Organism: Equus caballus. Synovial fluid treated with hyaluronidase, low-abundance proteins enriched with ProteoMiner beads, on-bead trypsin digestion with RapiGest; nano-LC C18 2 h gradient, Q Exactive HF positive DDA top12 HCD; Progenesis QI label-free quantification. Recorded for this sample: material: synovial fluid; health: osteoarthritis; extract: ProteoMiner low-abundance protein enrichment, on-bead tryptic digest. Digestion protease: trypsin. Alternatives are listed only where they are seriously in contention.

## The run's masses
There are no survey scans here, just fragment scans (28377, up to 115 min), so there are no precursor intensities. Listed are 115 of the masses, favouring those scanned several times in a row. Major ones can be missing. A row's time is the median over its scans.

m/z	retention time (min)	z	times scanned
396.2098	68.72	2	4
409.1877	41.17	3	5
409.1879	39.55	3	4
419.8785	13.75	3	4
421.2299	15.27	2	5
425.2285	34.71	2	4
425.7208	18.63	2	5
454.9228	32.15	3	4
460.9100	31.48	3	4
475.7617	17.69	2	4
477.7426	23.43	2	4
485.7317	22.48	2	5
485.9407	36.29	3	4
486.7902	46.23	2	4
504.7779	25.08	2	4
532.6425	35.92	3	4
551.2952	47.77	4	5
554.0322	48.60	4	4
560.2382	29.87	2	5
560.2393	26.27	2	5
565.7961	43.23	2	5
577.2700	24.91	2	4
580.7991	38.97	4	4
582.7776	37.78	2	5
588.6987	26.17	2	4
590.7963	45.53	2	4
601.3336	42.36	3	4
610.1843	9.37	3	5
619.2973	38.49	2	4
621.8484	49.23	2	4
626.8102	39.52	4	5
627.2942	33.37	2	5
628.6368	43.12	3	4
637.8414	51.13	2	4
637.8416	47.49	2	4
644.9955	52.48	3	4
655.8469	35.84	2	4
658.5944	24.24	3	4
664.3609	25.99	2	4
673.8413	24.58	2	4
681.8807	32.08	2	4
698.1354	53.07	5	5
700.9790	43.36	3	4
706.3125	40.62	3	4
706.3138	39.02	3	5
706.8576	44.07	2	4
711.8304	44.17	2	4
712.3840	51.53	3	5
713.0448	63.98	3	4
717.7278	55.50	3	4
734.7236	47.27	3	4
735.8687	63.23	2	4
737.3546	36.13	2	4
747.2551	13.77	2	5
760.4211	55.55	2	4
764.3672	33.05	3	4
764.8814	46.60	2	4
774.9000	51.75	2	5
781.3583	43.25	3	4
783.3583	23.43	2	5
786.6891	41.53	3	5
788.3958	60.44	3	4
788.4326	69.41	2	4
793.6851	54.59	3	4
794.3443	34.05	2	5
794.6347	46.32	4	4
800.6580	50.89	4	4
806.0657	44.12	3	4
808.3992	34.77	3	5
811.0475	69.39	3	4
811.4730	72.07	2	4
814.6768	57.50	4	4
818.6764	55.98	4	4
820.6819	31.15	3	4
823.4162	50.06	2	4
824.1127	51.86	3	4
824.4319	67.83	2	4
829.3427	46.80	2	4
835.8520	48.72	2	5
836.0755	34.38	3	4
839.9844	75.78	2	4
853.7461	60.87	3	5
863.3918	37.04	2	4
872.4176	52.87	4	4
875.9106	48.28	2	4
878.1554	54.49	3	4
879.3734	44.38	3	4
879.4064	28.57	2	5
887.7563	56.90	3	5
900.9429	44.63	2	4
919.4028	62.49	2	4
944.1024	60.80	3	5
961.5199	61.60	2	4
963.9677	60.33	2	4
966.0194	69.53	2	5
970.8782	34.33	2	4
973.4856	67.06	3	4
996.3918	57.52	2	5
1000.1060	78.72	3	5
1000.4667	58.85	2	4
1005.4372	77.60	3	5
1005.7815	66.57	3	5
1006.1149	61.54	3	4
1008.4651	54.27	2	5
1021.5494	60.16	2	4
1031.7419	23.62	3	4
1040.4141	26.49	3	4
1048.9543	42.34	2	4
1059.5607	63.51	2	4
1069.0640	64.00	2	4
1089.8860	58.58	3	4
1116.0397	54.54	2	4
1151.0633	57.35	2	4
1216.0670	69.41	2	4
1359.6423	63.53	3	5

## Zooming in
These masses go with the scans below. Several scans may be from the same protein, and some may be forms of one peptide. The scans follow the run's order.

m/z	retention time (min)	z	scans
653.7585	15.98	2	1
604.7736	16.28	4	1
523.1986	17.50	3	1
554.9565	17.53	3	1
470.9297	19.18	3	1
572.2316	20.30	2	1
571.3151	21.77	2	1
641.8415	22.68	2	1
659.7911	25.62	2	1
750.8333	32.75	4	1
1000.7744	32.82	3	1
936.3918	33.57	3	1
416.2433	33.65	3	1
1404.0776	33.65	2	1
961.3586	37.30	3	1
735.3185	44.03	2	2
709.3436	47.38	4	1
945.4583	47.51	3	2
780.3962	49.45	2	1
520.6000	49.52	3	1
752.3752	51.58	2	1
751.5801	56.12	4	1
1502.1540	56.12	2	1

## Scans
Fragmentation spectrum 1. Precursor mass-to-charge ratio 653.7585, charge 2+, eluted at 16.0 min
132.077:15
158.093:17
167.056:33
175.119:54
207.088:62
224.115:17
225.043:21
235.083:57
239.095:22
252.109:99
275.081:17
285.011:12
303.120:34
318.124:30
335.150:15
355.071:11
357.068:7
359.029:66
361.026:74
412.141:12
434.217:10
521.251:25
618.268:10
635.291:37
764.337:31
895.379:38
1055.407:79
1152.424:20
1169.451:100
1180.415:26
Call: HNC[Carbamidomethyl]MENSVC[Carbamidomethyl]R, near certain
Annotation: 158.093: y1-NH3; 175.119: y1; 224.115: a2; 235.083: b2-NH3; 252.109: b2; 275.081: internal NC[Carbamidomethyl]; 318.124: y2-NH3; 335.150: y2; 412.141: b3; 434.217: y3; 521.251: y4; 618.268: y5-NH3; 635.291: y5; 764.337: y6; 895.379: y7; 1055.407: y8; 1152.424: y9-NH3; 1169.451: y9

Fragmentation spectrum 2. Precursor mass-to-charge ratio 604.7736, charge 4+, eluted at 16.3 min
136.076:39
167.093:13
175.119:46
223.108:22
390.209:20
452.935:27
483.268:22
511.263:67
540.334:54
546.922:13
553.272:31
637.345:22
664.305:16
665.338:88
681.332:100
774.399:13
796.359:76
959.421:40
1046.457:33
Call: RPGAEPGHEGSTGHSYN[Deamidated]QYSQR, very likely
Annotation: 136.076: Y immonium; 175.119: y1; 390.209: y3; 483.268: a5; 511.263: b5; 553.272: y4; 637.345: a7; 664.305: y5-NH3; 665.338: b7; 681.332: y5; 796.359: y6; 959.421: y7; 1046.457: y8

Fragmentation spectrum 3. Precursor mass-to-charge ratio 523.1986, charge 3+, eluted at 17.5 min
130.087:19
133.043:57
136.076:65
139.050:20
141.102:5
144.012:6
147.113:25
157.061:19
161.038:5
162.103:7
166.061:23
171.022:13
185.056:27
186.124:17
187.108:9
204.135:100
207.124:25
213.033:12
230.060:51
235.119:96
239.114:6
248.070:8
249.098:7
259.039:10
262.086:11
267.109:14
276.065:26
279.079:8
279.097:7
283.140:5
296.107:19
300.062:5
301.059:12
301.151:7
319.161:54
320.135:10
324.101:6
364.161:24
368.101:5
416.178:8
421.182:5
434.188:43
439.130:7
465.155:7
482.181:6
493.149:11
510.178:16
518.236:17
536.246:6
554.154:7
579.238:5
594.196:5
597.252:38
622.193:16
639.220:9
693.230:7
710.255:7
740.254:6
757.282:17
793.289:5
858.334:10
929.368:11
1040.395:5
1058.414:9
Call: C[Carbamidomethyl]DPHEATC[Carbamidomethyl]YDDGK, near certain
Annotation: 130.087: y1-NH3; 133.043: a1; 136.076: Y immonium; 147.113: y1; 186.124: y2-H2O; 187.108: y2-NH3; 204.135: y2; 207.124: internal PH-CO; 235.119: internal PH; 239.114: internal HE-CO; 248.070: a2; 249.098: internal HE-H2O; 262.086: internal TC[Carbamidomethyl]; 267.109: internal HE; 276.065: b2; 279.097: internal YD; 296.107: internal C[Carbamidomethyl]Y-CO; 301.151: y3-H2O; 319.161: y3; 324.101: internal C[Carbamidomethyl]Y; 364.161: internal PHE; 416.178: y4-H2O; 434.188: y4; 439.130: internal C[Carbamidomethyl]YD; 482.181: a4; 510.178: b4; 536.246: internal PHEAT; 554.154: internal C[Carbamidomethyl]YDD; 579.238: y5-H2O; 597.252: y5; 639.220: b5; 710.255: b6; 740.254: y6-NH3; 757.282: y6; 793.289: b7-H2O; 858.334: y7; 929.368: y8; 1040.395: y9-H2O; 1058.414: y9

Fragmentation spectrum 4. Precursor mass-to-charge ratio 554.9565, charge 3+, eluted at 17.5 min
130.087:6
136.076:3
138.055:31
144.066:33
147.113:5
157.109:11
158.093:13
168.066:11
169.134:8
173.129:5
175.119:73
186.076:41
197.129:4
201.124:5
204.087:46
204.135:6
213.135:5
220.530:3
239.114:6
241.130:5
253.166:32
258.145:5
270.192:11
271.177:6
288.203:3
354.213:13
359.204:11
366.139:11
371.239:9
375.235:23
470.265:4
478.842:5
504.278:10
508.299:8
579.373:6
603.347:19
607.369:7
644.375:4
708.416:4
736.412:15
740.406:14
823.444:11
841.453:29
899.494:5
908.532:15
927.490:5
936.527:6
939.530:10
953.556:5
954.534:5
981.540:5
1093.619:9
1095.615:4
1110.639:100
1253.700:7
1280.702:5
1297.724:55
Call: no reliable match

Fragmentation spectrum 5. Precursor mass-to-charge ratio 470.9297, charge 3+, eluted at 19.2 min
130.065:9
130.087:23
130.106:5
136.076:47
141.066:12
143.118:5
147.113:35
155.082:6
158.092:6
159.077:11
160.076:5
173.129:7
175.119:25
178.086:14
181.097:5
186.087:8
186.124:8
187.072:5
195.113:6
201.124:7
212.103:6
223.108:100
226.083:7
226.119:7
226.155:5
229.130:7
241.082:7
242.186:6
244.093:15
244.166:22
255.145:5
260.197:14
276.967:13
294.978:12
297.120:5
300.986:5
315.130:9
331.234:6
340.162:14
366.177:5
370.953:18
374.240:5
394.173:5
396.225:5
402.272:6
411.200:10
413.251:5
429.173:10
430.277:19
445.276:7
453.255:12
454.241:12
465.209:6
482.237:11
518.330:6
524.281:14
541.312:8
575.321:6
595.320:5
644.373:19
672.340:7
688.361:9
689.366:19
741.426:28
Call: KLGNQEPGGQAALK, near certain
Annotation: 130.087: y1-NH3; 147.113: y1; 212.103: internal PGG; 242.186: b2; 260.197: y2; 331.234: y3; 340.162: internal PGGQ; 396.225: b4-NH3; 402.272: y4; 411.200: internal PGGQA; 413.251: b4; 429.173: internal GNQE; 482.237: internal PGGQAA; 524.281: b5-NH3; 541.312: b5; 644.373: y7; 741.426: y8

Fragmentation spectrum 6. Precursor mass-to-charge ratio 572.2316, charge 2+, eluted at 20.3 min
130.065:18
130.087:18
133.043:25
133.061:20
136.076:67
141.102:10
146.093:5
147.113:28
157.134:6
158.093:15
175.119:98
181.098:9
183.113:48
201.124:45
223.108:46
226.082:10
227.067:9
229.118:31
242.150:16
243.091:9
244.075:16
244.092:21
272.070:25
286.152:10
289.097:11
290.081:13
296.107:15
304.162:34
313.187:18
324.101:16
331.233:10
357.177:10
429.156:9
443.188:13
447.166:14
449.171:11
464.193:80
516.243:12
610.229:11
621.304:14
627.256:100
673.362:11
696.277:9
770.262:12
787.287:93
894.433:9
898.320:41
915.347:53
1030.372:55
Call: LDQC[Carbamidomethyl]YC[Carbamidomethyl]ER, near certain
Annotation: 133.043: C(cam) immonium; 136.076: Y immonium; 158.093: y1-NH3; 175.119: y1; 201.124: a2; 229.118: b2; 244.092: internal DQ; 272.070: internal C[Carbamidomethyl]E-H2O; 286.152: y2-H2O; 289.097: internal QC[Carbamidomethyl]; 290.081: internal C[Carbamidomethyl]E; 296.107: internal C[Carbamidomethyl]Y-CO; 304.162: y2; 324.101: internal C[Carbamidomethyl]Y; 357.177: b3; 447.166: y3-NH3; 449.171: y6-H2O^2+; 464.193: y3; 610.229: y4-NH3; 627.256: y4; 770.262: y5-NH3; 787.287: y5; 898.320: y6-NH3; 915.347: y6; 1030.372: y7

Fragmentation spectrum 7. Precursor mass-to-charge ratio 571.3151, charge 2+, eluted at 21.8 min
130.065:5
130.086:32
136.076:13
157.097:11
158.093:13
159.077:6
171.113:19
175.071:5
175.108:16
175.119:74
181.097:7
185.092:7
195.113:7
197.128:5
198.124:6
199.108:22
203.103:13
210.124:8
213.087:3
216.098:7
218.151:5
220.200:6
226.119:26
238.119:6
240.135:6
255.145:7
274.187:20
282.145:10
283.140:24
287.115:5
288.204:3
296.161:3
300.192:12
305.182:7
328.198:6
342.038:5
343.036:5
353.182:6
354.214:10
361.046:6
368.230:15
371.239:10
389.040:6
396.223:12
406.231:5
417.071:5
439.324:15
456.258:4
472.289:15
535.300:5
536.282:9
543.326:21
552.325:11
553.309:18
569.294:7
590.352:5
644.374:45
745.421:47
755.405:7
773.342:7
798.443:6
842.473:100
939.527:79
Call: TTPPTTATPVR, near certain
Annotation: 158.093: y1-NH3; 171.113: internal TP-CO; 175.108: a2; 175.119: y1; 181.097: internal TP-H2O; 185.092: b2-H2O; 195.113: internal PP; 197.128: internal PV; 199.108: internal TP; 203.103: b2; 274.187: y2; 282.145: b3-H2O; 296.161: internal TPP; 354.214: y3-NH3; 371.239: y3; 472.289: y4; 543.326: y5; 569.294: internal PPTTAT; 644.374: y6; 745.421: y7; 842.473: y8; 939.527: y9

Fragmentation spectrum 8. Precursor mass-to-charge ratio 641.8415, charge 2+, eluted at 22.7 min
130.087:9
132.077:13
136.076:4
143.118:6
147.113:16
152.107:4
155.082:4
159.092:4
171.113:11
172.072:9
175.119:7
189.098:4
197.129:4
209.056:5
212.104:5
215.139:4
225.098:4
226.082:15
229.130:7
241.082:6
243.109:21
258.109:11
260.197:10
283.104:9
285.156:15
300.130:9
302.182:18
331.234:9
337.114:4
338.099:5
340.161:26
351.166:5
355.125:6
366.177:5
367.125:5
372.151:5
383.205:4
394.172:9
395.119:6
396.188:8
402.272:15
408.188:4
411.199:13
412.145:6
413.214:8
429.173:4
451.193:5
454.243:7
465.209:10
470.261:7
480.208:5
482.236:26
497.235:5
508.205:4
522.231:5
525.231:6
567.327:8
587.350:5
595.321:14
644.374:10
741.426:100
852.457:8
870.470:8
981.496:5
Relative to scan 5, this peptide measures about 128.10 Da lighter. Recurring here: that scan's y1, y2, y3, y4, y7 and y8. Moved by the same mass: that scan's b4 to 285.156 (b3 here), b5 to 413.214 (b4 here).
Call: LGNQEPGGQAALK, near certain
Annotation: 130.087: y1-NH3; 143.118: a2; 147.113: y1; 155.082: internal PG; 171.113: b2; 172.072: internal GN; 212.104: internal PGG; 243.109: internal NQ; 258.109: internal QE; 260.197: y2; 285.156: b3; 300.130: internal GNQ; 331.234: y3; 340.161: internal PGGQ; 372.151: internal NQE; 396.188: b4-NH3; 402.272: y4; 411.199: internal PGGQA; 413.214: b4; 429.173: internal GNQE; 482.236: internal PGGQAA; 525.231: b5-NH3; 587.350: y6; 644.374: y7; 741.426: y8; 852.457: y9-H2O; 870.470: y9; 981.496: y10-NH3

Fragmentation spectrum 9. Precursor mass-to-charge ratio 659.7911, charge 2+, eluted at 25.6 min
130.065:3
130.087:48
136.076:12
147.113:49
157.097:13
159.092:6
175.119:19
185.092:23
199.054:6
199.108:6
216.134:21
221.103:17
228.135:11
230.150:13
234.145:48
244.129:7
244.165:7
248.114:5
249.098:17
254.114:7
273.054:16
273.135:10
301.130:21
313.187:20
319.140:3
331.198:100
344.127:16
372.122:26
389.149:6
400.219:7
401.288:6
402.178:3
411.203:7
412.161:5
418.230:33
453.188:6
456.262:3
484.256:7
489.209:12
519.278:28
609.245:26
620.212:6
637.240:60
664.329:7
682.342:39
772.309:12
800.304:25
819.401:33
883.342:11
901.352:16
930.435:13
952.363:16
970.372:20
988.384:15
Call: C[Carbamidomethyl]EVQ[Ammonia-loss]HYTSPSK, likely
Annotation: 130.087: y1-NH3; 136.076: Y immonium; 147.113: y1; 157.097: internal SP-CO; 185.092: internal SP; 216.134: y2-H2O; 221.103: internal Q[Ammonia-loss]H-CO; 234.145: y2; 249.098: internal Q[Ammonia-loss]H; 273.135: internal HY-CO; 301.130: internal HY; 313.187: y3-H2O; 331.198: y3; 389.149: b3; 400.219: y4-H2O; 402.178: internal HYT; 412.161: internal Q[Ammonia-loss]HY; 418.230: y4; 489.209: internal HYTS; 519.278: y5; 609.245: a5; 620.212: b5-NH3; 637.240: b5; 664.329: y6-H2O; 682.342: y6; 772.309: a6; 800.304: b6; 819.401: y7; 883.342: b7-H2O; 901.352: b7; 930.435: y8; 970.372: b8-H2O; 988.384: b8

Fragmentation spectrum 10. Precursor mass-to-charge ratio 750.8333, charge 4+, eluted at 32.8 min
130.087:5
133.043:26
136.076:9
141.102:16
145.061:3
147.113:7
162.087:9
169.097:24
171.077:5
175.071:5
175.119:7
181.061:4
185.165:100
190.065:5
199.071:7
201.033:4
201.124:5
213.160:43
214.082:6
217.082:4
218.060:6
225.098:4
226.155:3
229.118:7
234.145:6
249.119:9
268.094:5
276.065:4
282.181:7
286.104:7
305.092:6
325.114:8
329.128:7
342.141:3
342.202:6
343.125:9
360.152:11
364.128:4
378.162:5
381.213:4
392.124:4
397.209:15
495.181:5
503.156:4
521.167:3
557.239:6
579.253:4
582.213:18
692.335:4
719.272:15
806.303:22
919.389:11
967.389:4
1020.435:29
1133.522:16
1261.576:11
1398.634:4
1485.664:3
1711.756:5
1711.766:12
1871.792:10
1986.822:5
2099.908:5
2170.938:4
Call: LVESSGC[Carbamidomethyl]PALDC[Carbamidomethyl]PESHQITLSHSC[Carbamidomethyl]C[Carbamidomethyl]R, near certain
Annotation: 133.043: C(cam) immonium; 141.102: internal PA-CO; 145.061: internal SG; 169.097: internal PA; 175.071: internal SS; 175.119: y1; 185.165: a2; 190.065: internal GC[Carbamidomethyl]-CO; 199.071: internal ES-H2O; 201.124: internal LS; 213.160: b2; 217.082: internal ES; 218.060: internal GC[Carbamidomethyl]; 225.098: internal SH; 229.118: internal VE; 276.065: internal DC[Carbamidomethyl]; 282.181: internal PAL; 305.092: internal SGC[Carbamidomethyl]; 329.128: internal C[Carbamidomethyl]PA; 342.202: b3; 392.124: internal SSGC[Carbamidomethyl]; 397.209: internal PALD; 495.181: y3; 557.239: internal PALDC[Carbamidomethyl]; 579.253: internal PESHQ; 582.213: y4; 692.335: internal PESHQI; 719.272: y5; 806.303: y6; 919.389: y7; 1020.435: y8; 1133.522: y9; 1261.576: y10; 1398.634: y11; 1485.664: y12; 1711.766: y14; 1871.792: y15; 1986.822: y16; 2099.908: y17; 2170.938: y18

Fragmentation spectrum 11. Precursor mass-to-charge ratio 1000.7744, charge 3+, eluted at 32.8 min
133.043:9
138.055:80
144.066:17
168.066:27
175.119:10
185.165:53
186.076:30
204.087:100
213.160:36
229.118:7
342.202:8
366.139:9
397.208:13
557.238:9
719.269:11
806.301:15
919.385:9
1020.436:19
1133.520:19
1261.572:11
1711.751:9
The same neutral mass as scan 10, in a different charge state and at about the same time. Recurring here: scan 10's y1, y5, y6, y7, y8, y9, y10 and y14.
Call: LVESSGC[Carbamidomethyl]PALDC[Carbamidomethyl]PESHQITLSHSC[Carbamidomethyl]C[Carbamidomethyl]R, very likely
Annotation: 133.043: C(cam) immonium; 175.119: y1; 185.165: a2; 213.160: b2; 342.202: b3; 397.208: internal PALD; 557.238: internal PALDC[Carbamidomethyl]; 719.269: y5; 806.301: y6; 919.385: y7; 1020.436: y8; 1133.520: y9; 1261.572: y10; 1711.751: y14

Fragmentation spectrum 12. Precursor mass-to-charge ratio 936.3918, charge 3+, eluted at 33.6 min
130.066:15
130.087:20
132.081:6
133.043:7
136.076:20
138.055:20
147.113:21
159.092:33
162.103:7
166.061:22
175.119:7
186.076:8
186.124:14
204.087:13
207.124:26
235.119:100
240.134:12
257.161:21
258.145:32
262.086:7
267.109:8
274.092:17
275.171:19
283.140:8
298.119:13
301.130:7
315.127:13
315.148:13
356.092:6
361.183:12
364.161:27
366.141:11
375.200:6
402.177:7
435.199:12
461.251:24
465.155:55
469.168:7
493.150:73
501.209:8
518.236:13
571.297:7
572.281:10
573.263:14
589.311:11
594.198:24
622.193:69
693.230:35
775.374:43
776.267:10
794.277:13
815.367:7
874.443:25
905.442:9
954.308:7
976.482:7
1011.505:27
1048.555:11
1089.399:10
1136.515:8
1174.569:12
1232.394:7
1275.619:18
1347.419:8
Call: C[Pyro-carbamidomethyl]DPHEATC[Carbamidomethyl]YDDGKTYHVGEQWQK, likely
Annotation: 130.087: y1-NH3; 133.043: C(cam) immonium; 136.076: Y immonium; 147.113: y1; 159.092: W immonium; 186.124: internal GK; 207.124: internal PH-CO; 235.119: internal PH; 257.161: y2-H2O; 258.145: y2-NH3; 262.086: internal TC[Carbamidomethyl]; 267.109: internal HE; 275.171: y2; 301.130: internal YH; 315.148: internal QW; 356.092: b3; 364.161: internal PHE; 402.177: internal TYH; 435.199: internal PHEA; 461.251: y3; 465.155: a4; 493.150: b4; 501.209: internal GEQW; 571.297: y4-H2O; 572.281: y4-NH3; 589.311: y4; 594.198: a5; 622.193: b5; 693.230: b6; 775.374: y6; 776.267: b7-H2O; 794.277: b7; 874.443: y7; 954.308: b8; 1011.505: y8; 1174.569: y9; 1232.394: b10; 1275.619: y10; 1347.419: b11

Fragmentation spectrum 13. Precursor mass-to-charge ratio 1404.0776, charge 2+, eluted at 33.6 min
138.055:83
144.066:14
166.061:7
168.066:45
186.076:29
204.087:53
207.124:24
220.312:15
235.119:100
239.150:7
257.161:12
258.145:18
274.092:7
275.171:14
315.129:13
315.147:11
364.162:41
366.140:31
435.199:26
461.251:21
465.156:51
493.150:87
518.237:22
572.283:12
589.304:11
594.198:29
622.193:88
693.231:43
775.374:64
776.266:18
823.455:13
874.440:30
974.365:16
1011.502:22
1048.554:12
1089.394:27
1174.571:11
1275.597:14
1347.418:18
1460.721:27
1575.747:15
Call: C[Pyro-carbamidomethyl]DPHEATC[Carbamidomethyl]YDDGKTYHVGEQWQK, likely
Annotation: 207.124: internal PH-CO; 235.119: internal PH; 257.161: y2-H2O; 258.145: y2-NH3; 275.171: y2; 315.129: internal GEQ; 315.147: internal QW; 364.162: internal PHE; 435.199: internal PHEA; 461.251: y3; 465.156: a4; 493.150: b4; 572.283: y4-NH3; 589.304: y4; 594.198: a5; 622.193: b5; 693.231: b6; 775.374: y6; 776.266: b7-H2O; 874.440: y7; 1011.502: y8; 1174.571: y9; 1275.597: y10; 1347.418: b11; 1460.721: y12; 1575.747: y13

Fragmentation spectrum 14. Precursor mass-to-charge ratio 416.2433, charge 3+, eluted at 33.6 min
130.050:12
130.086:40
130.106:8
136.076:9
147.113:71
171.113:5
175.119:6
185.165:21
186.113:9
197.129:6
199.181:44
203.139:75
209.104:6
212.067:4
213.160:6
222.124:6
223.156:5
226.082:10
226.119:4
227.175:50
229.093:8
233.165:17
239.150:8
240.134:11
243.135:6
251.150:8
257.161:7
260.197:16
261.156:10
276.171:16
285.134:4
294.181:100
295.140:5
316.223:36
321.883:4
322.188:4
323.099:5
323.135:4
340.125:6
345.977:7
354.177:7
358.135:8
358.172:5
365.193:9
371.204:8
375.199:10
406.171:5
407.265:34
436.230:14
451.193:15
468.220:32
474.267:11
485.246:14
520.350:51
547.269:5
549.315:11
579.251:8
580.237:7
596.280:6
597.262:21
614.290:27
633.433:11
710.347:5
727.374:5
Call: KQNNEILLFK, near certain
Annotation: 130.086: y1-NH3; 147.113: y1; 199.181: internal IL-CO; 227.175: internal IL; 229.093: internal NN; 239.150: b2-H2O; 240.134: b2-NH3; 243.135: internal EI; 257.161: b2; 276.171: y2-H2O; 294.181: y2; 340.125: internal NNE-H2O; 354.177: b3-NH3; 358.135: internal NNE; 371.204: b3; 407.265: y3; 468.220: b4-NH3; 485.246: b4; 520.350: y4; 596.280: b5-H2O; 597.262: b5-NH3; 614.290: b5; 633.433: y5; 710.347: b6-NH3; 727.374: b6
Likely interfering peptide: NLHALILVNNK [z=3] - 261.156: y2; 365.193: b3; 375.199: y3; 436.230: b4; 474.267: y4; 549.315: b5

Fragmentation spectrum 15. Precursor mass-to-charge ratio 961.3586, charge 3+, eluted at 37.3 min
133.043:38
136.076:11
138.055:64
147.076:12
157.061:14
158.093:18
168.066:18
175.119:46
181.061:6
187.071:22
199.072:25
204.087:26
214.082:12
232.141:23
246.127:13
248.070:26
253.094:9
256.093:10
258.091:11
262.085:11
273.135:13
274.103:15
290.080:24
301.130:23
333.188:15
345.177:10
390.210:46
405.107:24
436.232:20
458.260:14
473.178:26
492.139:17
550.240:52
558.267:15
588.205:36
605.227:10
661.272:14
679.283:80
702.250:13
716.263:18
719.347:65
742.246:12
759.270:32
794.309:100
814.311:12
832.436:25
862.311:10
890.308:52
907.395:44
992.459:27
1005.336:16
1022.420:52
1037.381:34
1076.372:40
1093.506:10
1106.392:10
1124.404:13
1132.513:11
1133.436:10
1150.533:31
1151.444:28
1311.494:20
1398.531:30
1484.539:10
Call: DGYHDNGMFSSSGESC[Carbamidomethyl]EDIDEC[Carbamidomethyl]GTGR, near certain
Annotation: 133.043: C(cam) immonium; 136.076: Y immonium; 158.093: y1-NH3; 175.119: y1; 187.071: internal GE; 232.141: y2; 248.070: internal SC[Carbamidomethyl]; 253.094: internal HD; 256.093: internal SGE-H2O; 262.085: internal C[Carbamidomethyl]E-CO; 273.135: internal YH-CO; 274.103: internal SGE; 290.080: internal C[Carbamidomethyl]E; 301.130: internal YH; 333.188: y3; 390.210: y4; 405.107: internal C[Carbamidomethyl]ED; 473.178: b4; 492.139: internal SC[Carbamidomethyl]ED; 550.240: y5; 588.205: b5; 661.272: y6-H2O; 679.283: y6; 702.250: b6; 742.246: b7-NH3; 759.270: b7; 794.309: y7; 862.311: a8; 890.308: b8; 907.395: y8; 1022.420: y9; 1037.381: b9; 1106.392: b10-H2O; 1124.404: b10; 1311.494: y11; 1398.531: y12; 1484.539: b14

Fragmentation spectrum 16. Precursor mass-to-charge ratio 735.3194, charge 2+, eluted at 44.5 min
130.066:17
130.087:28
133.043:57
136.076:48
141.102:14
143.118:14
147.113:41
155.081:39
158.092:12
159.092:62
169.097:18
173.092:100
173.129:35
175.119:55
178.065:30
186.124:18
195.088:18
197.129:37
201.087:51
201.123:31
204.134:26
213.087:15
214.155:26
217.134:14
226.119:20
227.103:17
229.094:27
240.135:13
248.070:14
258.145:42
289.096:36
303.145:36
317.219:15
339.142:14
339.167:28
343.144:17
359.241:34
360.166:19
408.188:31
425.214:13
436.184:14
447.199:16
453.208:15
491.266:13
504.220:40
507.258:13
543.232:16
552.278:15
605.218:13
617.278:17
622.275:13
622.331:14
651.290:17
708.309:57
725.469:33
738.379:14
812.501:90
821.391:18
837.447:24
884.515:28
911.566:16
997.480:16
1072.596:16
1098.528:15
Call: LSC[Carbamidomethyl]QC[Carbamidomethyl]LGFGSGHF, near certain
Annotation: 133.043: C(cam) immonium; 173.129: a2; 201.123: b2; 303.145: y2; 343.144: b3-H2O; 360.166: y3; 447.199: y4; 504.220: y5; 651.290: y6; 708.309: y7; 821.391: y8

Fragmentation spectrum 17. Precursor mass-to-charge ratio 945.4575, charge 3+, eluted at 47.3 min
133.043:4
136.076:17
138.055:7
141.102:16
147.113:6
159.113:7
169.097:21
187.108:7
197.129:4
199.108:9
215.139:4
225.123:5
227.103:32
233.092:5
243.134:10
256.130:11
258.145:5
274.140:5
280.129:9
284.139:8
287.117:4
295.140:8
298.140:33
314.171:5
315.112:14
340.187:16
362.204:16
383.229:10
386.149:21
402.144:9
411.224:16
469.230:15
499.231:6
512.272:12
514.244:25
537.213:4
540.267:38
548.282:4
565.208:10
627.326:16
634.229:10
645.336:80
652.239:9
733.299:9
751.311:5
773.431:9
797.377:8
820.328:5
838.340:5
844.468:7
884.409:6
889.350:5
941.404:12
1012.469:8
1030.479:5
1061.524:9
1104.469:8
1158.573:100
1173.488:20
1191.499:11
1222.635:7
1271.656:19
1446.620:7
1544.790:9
Call: APELEPSGC[Carbamidomethyl]YSVSSVLPGC[Carbamidomethyl]AKPWSQK, near certain
Annotation: 133.043: C(cam) immonium; 136.076: Y immonium; 141.102: a2; 147.113: y1; 159.113: internal SV-CO; 169.097: b2; 187.108: internal SV; 199.108: internal PE-CO; 215.139: internal EL-CO; 225.123: internal EL-H2O; 227.103: internal PE; 243.134: internal EL; 256.130: internal SVS-H2O; 258.145: y2-NH3; 274.140: internal SVS; 280.129: b3-H2O; 284.139: internal PW; 298.140: b3; 315.112: internal PGC[Carbamidomethyl]; 340.187: internal PEL; 362.204: y3; 383.229: a4; 386.149: internal PGC[Carbamidomethyl]A; 402.144: internal PSGC[Carbamidomethyl]; 411.224: b4; 469.230: internal PELE; 499.231: internal PWSQ; 512.272: a5; 514.244: internal PGC[Carbamidomethyl]AK; 540.267: b5; 548.282: y4; 565.208: internal PSGC[Carbamidomethyl]Y; 627.326: y5-H2O; 645.336: y5; 652.239: internal PSGC[Carbamidomethyl]YS; 773.431: y6; 844.468: y7; 941.404: b9; 1061.524: y9; 1104.469: b10; 1158.573: y10; 1173.488: b11-H2O; 1191.499: b11; 1271.656: y11; 1446.620: b14-H2O; 1544.790: y14

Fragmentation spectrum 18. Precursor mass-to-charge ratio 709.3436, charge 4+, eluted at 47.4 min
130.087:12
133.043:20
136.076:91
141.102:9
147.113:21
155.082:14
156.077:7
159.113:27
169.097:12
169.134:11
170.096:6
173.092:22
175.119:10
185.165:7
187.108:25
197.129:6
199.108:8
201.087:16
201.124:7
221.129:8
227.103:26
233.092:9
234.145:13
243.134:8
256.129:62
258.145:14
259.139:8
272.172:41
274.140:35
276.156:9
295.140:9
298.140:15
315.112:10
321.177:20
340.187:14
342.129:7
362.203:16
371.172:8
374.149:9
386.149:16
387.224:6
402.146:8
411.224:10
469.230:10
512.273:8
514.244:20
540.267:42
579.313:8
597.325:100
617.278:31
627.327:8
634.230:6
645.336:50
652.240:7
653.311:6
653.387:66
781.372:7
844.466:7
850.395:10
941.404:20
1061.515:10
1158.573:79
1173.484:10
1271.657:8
Same neutral mass as scan 17, in a different charge state and at about the same time. The peaks in common include that scan's b9, y1, y3, y5, y7, y9, y10 and y11.
Call: APELEPSGC[Carbamidomethyl]YSVSSVLPGC[Carbamidomethyl]AKPWSQK, near certain
Annotation: 130.087: y1-NH3; 133.043: C(cam) immonium; 136.076: Y immonium; 141.102: a2; 147.113: y1; 169.097: b2; 173.092: y3-NH3^2+; 256.129: internal SVS-H2O; 258.145: y2-NH3; 274.140: internal SVS; 298.140: b3; 315.112: internal PGC[Carbamidomethyl]; 340.187: internal PEL; 362.203: y3; 371.172: internal PWS; 386.149: internal PGC[Carbamidomethyl]A; 387.224: internal SSVL; 402.146: internal PSGC[Carbamidomethyl]; 411.224: b4; 469.230: internal PELE; 512.273: a5; 514.244: internal PGC[Carbamidomethyl]AK; 540.267: b5; 627.327: y5-H2O; 645.336: y5; 652.240: internal PSGC[Carbamidomethyl]YS; 653.311: internal PELEPS; 781.372: b8; 844.466: y7; 941.404: b9; 1061.515: y9; 1158.573: y10; 1173.484: b11-H2O; 1271.657: y11

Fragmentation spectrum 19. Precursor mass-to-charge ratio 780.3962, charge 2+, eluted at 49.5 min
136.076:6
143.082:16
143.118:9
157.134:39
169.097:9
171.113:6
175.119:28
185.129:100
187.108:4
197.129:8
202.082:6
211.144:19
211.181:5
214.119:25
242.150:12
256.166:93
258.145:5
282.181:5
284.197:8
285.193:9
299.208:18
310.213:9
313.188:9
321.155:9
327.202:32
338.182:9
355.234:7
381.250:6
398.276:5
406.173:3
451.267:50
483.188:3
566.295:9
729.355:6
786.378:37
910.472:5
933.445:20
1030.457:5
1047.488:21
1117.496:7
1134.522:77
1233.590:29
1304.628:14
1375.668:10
Call: LAAAVSNFGYDLYR, near certain
Annotation: 136.076: Y immonium; 143.082: internal AA; 143.118: internal AV-CO; 157.134: a2; 169.097: internal VS-H2O; 171.113: internal AV; 175.119: y1; 185.129: b2; 187.108: internal VS; 202.082: internal SN; 214.119: internal AAA; 242.150: internal AAV; 256.166: b3; 258.145: internal AVS; 299.208: a4; 313.188: internal AAAV; 321.155: y2-NH3; 327.202: b4; 338.182: y2; 406.173: internal SNFG; 451.267: y3; 483.188: internal FGYD; 566.295: y4; 729.355: y5; 786.378: y6; 933.445: y7; 1030.457: y8-NH3; 1047.488: y8; 1117.496: y9-NH3; 1134.522: y9; 1233.590: y10; 1304.628: y11; 1375.668: y12

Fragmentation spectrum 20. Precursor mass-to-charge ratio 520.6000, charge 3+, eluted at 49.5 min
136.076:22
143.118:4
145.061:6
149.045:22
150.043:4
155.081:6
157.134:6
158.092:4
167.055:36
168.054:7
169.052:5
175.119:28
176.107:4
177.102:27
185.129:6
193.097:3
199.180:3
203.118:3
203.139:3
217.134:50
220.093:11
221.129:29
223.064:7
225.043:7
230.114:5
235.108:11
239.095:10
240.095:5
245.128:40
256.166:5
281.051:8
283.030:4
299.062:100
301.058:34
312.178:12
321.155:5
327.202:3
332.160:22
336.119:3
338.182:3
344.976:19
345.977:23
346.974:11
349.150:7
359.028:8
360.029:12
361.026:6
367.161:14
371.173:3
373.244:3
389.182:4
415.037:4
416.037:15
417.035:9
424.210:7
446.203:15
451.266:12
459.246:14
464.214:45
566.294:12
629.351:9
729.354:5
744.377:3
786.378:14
The same neutral mass as scan 19, in a different charge state and at about the same time. Recurring here: scan 19's b3, b4, y1, y2, y3, y4, y5 and y6.
Call: LAAAVSNFGYDLYR, very likely
Annotation: 136.076: Y immonium; 157.134: a2; 158.092: y1-NH3; 175.119: y1; 185.129: b2; 256.166: b3; 321.155: y2-NH3; 327.202: b4; 338.182: y2; 451.266: y3; 566.294: y4; 729.354: y5; 786.378: y6

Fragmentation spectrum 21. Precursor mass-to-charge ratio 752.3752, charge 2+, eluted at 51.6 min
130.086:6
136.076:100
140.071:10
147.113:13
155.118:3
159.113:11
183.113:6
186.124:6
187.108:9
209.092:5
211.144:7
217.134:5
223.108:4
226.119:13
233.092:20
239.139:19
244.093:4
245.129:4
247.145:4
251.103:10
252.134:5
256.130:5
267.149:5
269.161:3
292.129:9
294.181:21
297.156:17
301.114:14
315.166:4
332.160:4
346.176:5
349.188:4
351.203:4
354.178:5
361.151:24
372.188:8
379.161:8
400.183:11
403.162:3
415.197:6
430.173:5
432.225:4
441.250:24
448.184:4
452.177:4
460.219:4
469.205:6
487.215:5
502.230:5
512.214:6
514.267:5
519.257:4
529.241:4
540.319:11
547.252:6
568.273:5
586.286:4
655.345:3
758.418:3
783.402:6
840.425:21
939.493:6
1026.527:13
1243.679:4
Call: GAYSVSVGGADVFFK, near certain
Annotation: 130.086: y1-NH3; 136.076: Y immonium; 147.113: y1; 159.113: internal SV-CO; 187.108: internal SV; 223.108: internal YS-CO; 233.092: internal YS-H2O; 244.093: internal GAD; 247.145: internal VF; 251.103: internal YS; 292.129: b3; 294.181: y2; 301.114: internal GGAD; 361.151: b4-H2O; 379.161: b4; 441.250: y3; 460.219: b5-H2O; 540.319: y4; 547.252: b6-H2O; 655.345: y5; 783.402: y7; 840.425: y8; 939.493: y9; 1026.527: y10

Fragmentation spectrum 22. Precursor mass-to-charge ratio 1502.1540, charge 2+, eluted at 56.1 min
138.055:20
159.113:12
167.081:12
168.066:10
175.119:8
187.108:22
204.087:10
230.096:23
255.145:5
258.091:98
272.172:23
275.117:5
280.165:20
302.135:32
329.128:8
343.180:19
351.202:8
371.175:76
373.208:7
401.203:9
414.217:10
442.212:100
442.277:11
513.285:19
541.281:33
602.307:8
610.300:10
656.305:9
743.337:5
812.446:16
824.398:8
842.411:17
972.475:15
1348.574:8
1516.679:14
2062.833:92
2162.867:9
Call: SVDVPC[Carbamidomethyl]IAVPEC[Carbamidomethyl]C[Carbamidomethyl]PASC[Carbamidomethyl]EC[Carbamidomethyl]PLC[Carbamidomethyl]GLPR, near certain
Annotation: 159.113: a2; 175.119: y1; 187.108: b2; 255.145: y2-NH3; 272.172: y2; 302.135: b3; 329.128: internal C[Carbamidomethyl]PA; 371.175: internal PC[Carbamidomethyl]I; 373.208: a4; 401.203: b4; 442.212: internal PC[Carbamidomethyl]IA; 442.277: y4; 541.281: internal PC[Carbamidomethyl]IAV; 602.307: y5; 812.446: y7; 824.398: b8-H2O; 842.411: b8; 972.475: y8; 1348.574: y11; 1516.679: y13; 2062.833: y17

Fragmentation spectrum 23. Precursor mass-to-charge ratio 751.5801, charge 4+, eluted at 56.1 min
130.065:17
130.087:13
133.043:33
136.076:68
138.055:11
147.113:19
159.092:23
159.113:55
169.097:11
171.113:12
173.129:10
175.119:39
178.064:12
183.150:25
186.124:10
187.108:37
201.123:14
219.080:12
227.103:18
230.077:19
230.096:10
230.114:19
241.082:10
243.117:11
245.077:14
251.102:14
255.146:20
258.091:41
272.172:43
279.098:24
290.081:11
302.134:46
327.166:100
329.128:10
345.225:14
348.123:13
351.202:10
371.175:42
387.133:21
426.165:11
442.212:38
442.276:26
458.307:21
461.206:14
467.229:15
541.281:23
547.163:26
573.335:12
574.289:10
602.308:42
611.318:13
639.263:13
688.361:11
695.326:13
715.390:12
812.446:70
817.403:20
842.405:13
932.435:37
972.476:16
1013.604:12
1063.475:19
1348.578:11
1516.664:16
The same neutral mass as scan 22, in a different charge state and at about the same time. Shared peaks include that scan's y1, y2, y4, y5, y7, y8, y11 and y13.
Call: SVDVPC[Carbamidomethyl]IAVPEC[Carbamidomethyl]C[Carbamidomethyl]PASC[Carbamidomethyl]EC[Carbamidomethyl]PLC[Carbamidomethyl]GLPR, very likely
Annotation: 133.043: C(cam) immonium; 159.113: a2; 169.097: b2-H2O; 175.119: y1; 187.108: b2; 255.146: y2-NH3; 272.172: y2; 302.134: b3; 329.128: internal C[Carbamidomethyl]PA; 371.175: internal PC[Carbamidomethyl]I; 387.133: internal PEC[Carbamidomethyl]; 442.212: internal PC[Carbamidomethyl]IA; 442.276: y4; 541.281: internal PC[Carbamidomethyl]IAV; 547.163: internal PEC[Carbamidomethyl]C[Carbamidomethyl]; 602.308: y5; 715.390: y6; 812.446: y7; 842.405: b8; 972.476: y8; 1348.578: y11; 1516.664: y13
Likely interfering peptide: AM[Oxidation]ELLQEEDLMDEDDIAVR [z=3] - 219.080: b2; 345.225: y3; 348.123: b3; 458.307: y4; 461.206: b4; 573.335: y5; 574.289: b5; 688.361: y6; 817.403: y7; 932.435: y8; 1063.475: y9

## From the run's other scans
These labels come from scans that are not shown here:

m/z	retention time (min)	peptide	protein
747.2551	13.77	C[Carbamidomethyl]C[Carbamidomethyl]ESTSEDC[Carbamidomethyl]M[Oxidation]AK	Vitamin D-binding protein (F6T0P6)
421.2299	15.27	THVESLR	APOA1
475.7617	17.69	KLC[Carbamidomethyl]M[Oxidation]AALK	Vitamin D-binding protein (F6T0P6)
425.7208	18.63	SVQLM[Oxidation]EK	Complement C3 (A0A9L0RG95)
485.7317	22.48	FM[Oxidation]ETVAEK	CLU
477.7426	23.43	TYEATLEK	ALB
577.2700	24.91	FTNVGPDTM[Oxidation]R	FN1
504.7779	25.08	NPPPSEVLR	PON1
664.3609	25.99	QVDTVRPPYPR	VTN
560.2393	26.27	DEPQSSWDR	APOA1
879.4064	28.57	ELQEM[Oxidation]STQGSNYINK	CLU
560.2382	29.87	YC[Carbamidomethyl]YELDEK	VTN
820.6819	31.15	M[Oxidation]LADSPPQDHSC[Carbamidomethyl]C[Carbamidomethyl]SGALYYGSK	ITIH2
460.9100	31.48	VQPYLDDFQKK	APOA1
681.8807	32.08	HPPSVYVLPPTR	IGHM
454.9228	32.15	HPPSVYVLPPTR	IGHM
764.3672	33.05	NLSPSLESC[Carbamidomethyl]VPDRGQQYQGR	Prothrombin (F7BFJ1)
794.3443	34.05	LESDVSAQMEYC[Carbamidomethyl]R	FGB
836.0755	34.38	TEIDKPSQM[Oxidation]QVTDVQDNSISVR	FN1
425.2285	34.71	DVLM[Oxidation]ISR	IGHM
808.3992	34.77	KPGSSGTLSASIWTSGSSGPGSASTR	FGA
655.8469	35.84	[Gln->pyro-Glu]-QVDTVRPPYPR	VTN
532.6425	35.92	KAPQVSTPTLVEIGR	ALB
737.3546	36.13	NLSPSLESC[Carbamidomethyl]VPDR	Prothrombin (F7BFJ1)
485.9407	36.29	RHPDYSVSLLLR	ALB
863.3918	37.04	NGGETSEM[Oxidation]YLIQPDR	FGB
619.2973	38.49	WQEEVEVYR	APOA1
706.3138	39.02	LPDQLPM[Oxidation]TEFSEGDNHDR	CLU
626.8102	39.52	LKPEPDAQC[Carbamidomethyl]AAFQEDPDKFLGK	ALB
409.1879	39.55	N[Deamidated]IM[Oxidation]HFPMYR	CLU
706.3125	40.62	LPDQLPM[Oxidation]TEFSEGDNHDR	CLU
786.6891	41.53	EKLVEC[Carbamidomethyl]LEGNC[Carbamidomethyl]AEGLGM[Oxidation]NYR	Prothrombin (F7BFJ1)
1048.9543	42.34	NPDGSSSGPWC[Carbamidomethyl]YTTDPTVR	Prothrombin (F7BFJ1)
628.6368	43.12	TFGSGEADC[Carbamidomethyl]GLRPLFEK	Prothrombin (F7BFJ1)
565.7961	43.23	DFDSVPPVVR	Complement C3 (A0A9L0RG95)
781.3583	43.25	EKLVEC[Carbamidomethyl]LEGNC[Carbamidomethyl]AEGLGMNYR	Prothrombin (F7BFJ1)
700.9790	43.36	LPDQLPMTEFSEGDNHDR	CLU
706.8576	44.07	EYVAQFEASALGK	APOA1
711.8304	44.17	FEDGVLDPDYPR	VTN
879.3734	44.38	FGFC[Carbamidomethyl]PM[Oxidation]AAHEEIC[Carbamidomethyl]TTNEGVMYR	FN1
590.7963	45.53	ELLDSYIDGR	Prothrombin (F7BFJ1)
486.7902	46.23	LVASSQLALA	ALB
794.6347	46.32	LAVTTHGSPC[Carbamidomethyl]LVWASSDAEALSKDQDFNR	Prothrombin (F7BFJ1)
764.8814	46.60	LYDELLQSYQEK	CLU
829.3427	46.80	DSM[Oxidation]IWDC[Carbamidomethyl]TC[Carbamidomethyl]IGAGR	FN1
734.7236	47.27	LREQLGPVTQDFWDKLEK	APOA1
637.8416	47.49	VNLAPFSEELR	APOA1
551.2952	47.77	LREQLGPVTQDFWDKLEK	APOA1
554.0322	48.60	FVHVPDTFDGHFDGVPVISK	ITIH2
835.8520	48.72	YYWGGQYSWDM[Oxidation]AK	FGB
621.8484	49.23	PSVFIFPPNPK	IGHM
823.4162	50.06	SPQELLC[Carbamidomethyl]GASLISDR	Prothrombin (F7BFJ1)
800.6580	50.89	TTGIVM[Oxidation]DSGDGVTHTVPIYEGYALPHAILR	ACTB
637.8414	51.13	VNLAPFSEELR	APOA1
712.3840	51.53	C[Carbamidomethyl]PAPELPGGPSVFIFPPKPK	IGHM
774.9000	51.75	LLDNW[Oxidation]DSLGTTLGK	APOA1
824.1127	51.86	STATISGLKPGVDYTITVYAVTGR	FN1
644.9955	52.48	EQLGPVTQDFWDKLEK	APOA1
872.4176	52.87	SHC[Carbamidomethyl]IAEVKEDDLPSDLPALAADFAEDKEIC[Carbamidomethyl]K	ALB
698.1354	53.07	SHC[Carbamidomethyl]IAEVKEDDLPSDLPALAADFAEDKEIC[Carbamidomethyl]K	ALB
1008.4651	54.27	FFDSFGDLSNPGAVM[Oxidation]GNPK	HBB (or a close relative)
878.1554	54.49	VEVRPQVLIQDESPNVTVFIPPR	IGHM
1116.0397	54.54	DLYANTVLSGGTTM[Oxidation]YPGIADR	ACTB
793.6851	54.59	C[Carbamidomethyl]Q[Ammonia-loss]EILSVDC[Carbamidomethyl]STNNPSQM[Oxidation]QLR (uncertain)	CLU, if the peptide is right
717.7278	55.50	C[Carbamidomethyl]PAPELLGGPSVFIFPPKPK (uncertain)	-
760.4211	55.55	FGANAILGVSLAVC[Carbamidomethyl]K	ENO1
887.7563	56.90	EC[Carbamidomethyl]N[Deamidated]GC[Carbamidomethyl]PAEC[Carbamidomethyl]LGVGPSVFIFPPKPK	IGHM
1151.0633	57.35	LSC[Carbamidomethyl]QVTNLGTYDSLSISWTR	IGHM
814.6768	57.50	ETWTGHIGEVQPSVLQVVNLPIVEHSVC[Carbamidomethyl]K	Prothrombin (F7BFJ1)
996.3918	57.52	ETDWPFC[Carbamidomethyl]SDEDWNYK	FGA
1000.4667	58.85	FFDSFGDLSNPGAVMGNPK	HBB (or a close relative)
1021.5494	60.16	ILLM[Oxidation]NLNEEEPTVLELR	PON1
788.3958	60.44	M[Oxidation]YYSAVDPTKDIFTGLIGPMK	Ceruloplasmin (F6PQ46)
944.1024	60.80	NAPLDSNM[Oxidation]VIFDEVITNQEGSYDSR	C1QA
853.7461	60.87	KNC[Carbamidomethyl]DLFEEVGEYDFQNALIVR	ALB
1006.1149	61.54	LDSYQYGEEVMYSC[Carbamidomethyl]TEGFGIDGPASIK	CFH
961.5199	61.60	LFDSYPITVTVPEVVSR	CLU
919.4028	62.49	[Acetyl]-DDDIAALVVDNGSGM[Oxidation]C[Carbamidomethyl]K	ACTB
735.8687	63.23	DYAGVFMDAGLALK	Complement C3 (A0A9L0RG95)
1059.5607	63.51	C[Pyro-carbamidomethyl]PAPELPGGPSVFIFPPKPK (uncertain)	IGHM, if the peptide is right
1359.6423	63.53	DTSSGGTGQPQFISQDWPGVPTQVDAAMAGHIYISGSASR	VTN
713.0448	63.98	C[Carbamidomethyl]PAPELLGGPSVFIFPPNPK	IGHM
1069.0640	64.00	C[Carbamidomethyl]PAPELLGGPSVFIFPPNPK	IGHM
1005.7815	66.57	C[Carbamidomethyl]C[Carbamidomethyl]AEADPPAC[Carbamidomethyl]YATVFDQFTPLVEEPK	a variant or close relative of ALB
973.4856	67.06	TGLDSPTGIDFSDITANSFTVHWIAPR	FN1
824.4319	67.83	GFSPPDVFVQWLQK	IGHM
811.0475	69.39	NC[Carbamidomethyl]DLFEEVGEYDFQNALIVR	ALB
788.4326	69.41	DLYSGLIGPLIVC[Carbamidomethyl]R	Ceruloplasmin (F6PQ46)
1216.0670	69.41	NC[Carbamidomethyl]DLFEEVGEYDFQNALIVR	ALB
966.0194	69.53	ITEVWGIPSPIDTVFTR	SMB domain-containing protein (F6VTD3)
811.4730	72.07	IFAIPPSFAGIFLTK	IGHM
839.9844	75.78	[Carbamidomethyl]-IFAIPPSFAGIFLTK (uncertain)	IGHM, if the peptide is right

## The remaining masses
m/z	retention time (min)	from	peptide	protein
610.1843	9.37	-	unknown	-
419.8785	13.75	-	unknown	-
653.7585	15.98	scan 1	HNC[Carbamidomethyl]MENSVC[Carbamidomethyl]R	NELL2
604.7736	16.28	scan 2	RPGAEPGHEGSTGHSYN[Deamidated]QYSQR	FN1
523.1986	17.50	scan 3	C[Carbamidomethyl]DPHEATC[Carbamidomethyl]YDDGK	FN1
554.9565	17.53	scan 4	unknown	-
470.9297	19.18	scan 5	KLGNQEPGGQAALK	SERPINF2
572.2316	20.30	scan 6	LDQC[Carbamidomethyl]YC[Carbamidomethyl]ER	NELL2
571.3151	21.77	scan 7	TTPPTTATPVR	FN1
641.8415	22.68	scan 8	LGNQEPGGQAALK	SERPINF2
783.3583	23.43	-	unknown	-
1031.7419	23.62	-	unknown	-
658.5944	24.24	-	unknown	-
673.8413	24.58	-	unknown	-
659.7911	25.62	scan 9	C[Carbamidomethyl]EVQ[Ammonia-loss]HYTSPSK (uncertain)	Ig-like domain-containing protein (H9GZV1), if the peptide is right
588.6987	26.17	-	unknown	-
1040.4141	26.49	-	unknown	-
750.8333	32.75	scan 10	LVESSGC[Carbamidomethyl]PALDC[Carbamidomethyl]PESHQITLSHSC[Carbamidomethyl]C[Carbamidomethyl]R	NELL2
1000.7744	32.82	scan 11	LVESSGC[Carbamidomethyl]PALDC[Carbamidomethyl]PESHQITLSHSC[Carbamidomethyl]C[Carbamidomethyl]R	NELL2
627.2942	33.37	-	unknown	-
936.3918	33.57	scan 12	C[Pyro-carbamidomethyl]DPHEATC[Carbamidomethyl]YDDGKTYHVGEQWQK (uncertain)	FN1, if the peptide is right
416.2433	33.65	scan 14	KQNNEILLFK	CRP
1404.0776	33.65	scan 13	C[Pyro-carbamidomethyl]DPHEATC[Carbamidomethyl]YDDGKTYHVGEQWQK (uncertain)	FN1, if the peptide is right
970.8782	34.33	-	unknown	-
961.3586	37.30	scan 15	DGYHDNGMFSSSGESC[Carbamidomethyl]EDIDEC[Carbamidomethyl]GTGR	NELL2
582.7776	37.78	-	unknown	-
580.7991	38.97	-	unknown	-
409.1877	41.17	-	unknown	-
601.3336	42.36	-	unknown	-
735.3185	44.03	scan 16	LSC[Carbamidomethyl]QC[Carbamidomethyl]LGFGSGHF	FN1
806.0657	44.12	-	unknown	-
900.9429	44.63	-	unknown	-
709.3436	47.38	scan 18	APELEPSGC[Carbamidomethyl]YSVSSVLPGC[Carbamidomethyl]AKPWSQK	Ig-like domain-containing protein (H9GZV1)
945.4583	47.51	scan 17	APELEPSGC[Carbamidomethyl]YSVSSVLPGC[Carbamidomethyl]AKPWSQK	Ig-like domain-containing protein (H9GZV1)
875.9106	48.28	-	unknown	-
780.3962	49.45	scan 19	LAAAVSNFGYDLYR	SERPINF1
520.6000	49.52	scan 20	LAAAVSNFGYDLYR	SERPINF1
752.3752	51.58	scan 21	GAYSVSVGGADVFFK	CRP
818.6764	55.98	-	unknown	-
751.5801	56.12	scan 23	SVDVPC[Carbamidomethyl]IAVPEC[Carbamidomethyl]C[Carbamidomethyl]PASC[Carbamidomethyl]EC[Carbamidomethyl]PLC[Carbamidomethyl]GLPR	a variant or close relative of Ig-like domain-containing protein (H9GZV1)
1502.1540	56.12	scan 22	SVDVPC[Carbamidomethyl]IAVPEC[Carbamidomethyl]C[Carbamidomethyl]PASC[Carbamidomethyl]EC[Carbamidomethyl]PLC[Carbamidomethyl]GLPR	a variant or close relative of Ig-like domain-containing protein (H9GZV1)
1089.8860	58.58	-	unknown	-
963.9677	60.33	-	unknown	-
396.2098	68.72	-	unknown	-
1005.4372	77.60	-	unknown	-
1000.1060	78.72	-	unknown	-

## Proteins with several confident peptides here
- Scans 1, 6, 10, 11 and 15: 4 peptides of Protein kinase C-binding protein NELL2 (NELL2, A0A3Q2I2D6). These scans cover residues 316-323, 419-444, 456-465 and 636-661 of its 867 residues.
- Scans 2, 3, 7 and 16: 4 peptides of Fibronectin (FN1, Q28377). These scans cover residues 2151-2161, 2322-2334, 2379-2391 and 2426-2447 of its 2477 residues. Scans 12 and 13 may belong here too.
- Scans 5 and 8: 2 peptides of Serpin family F member 2 (SERPINF2, A0A9L0TER8). These scans cover residues 115-128 of its 555 residues.
- Scans 14 and 21: 2 peptides of Pentraxin family member (CRP, F6PZG1). These scans cover residues 75-84 and 88-102 of its 223 residues.
- Scans 17, 18, 22 and 23: 2 peptides of Ig-like domain-containing protein (H9GZV1) or of its close relatives. Scan 9 may belong here too.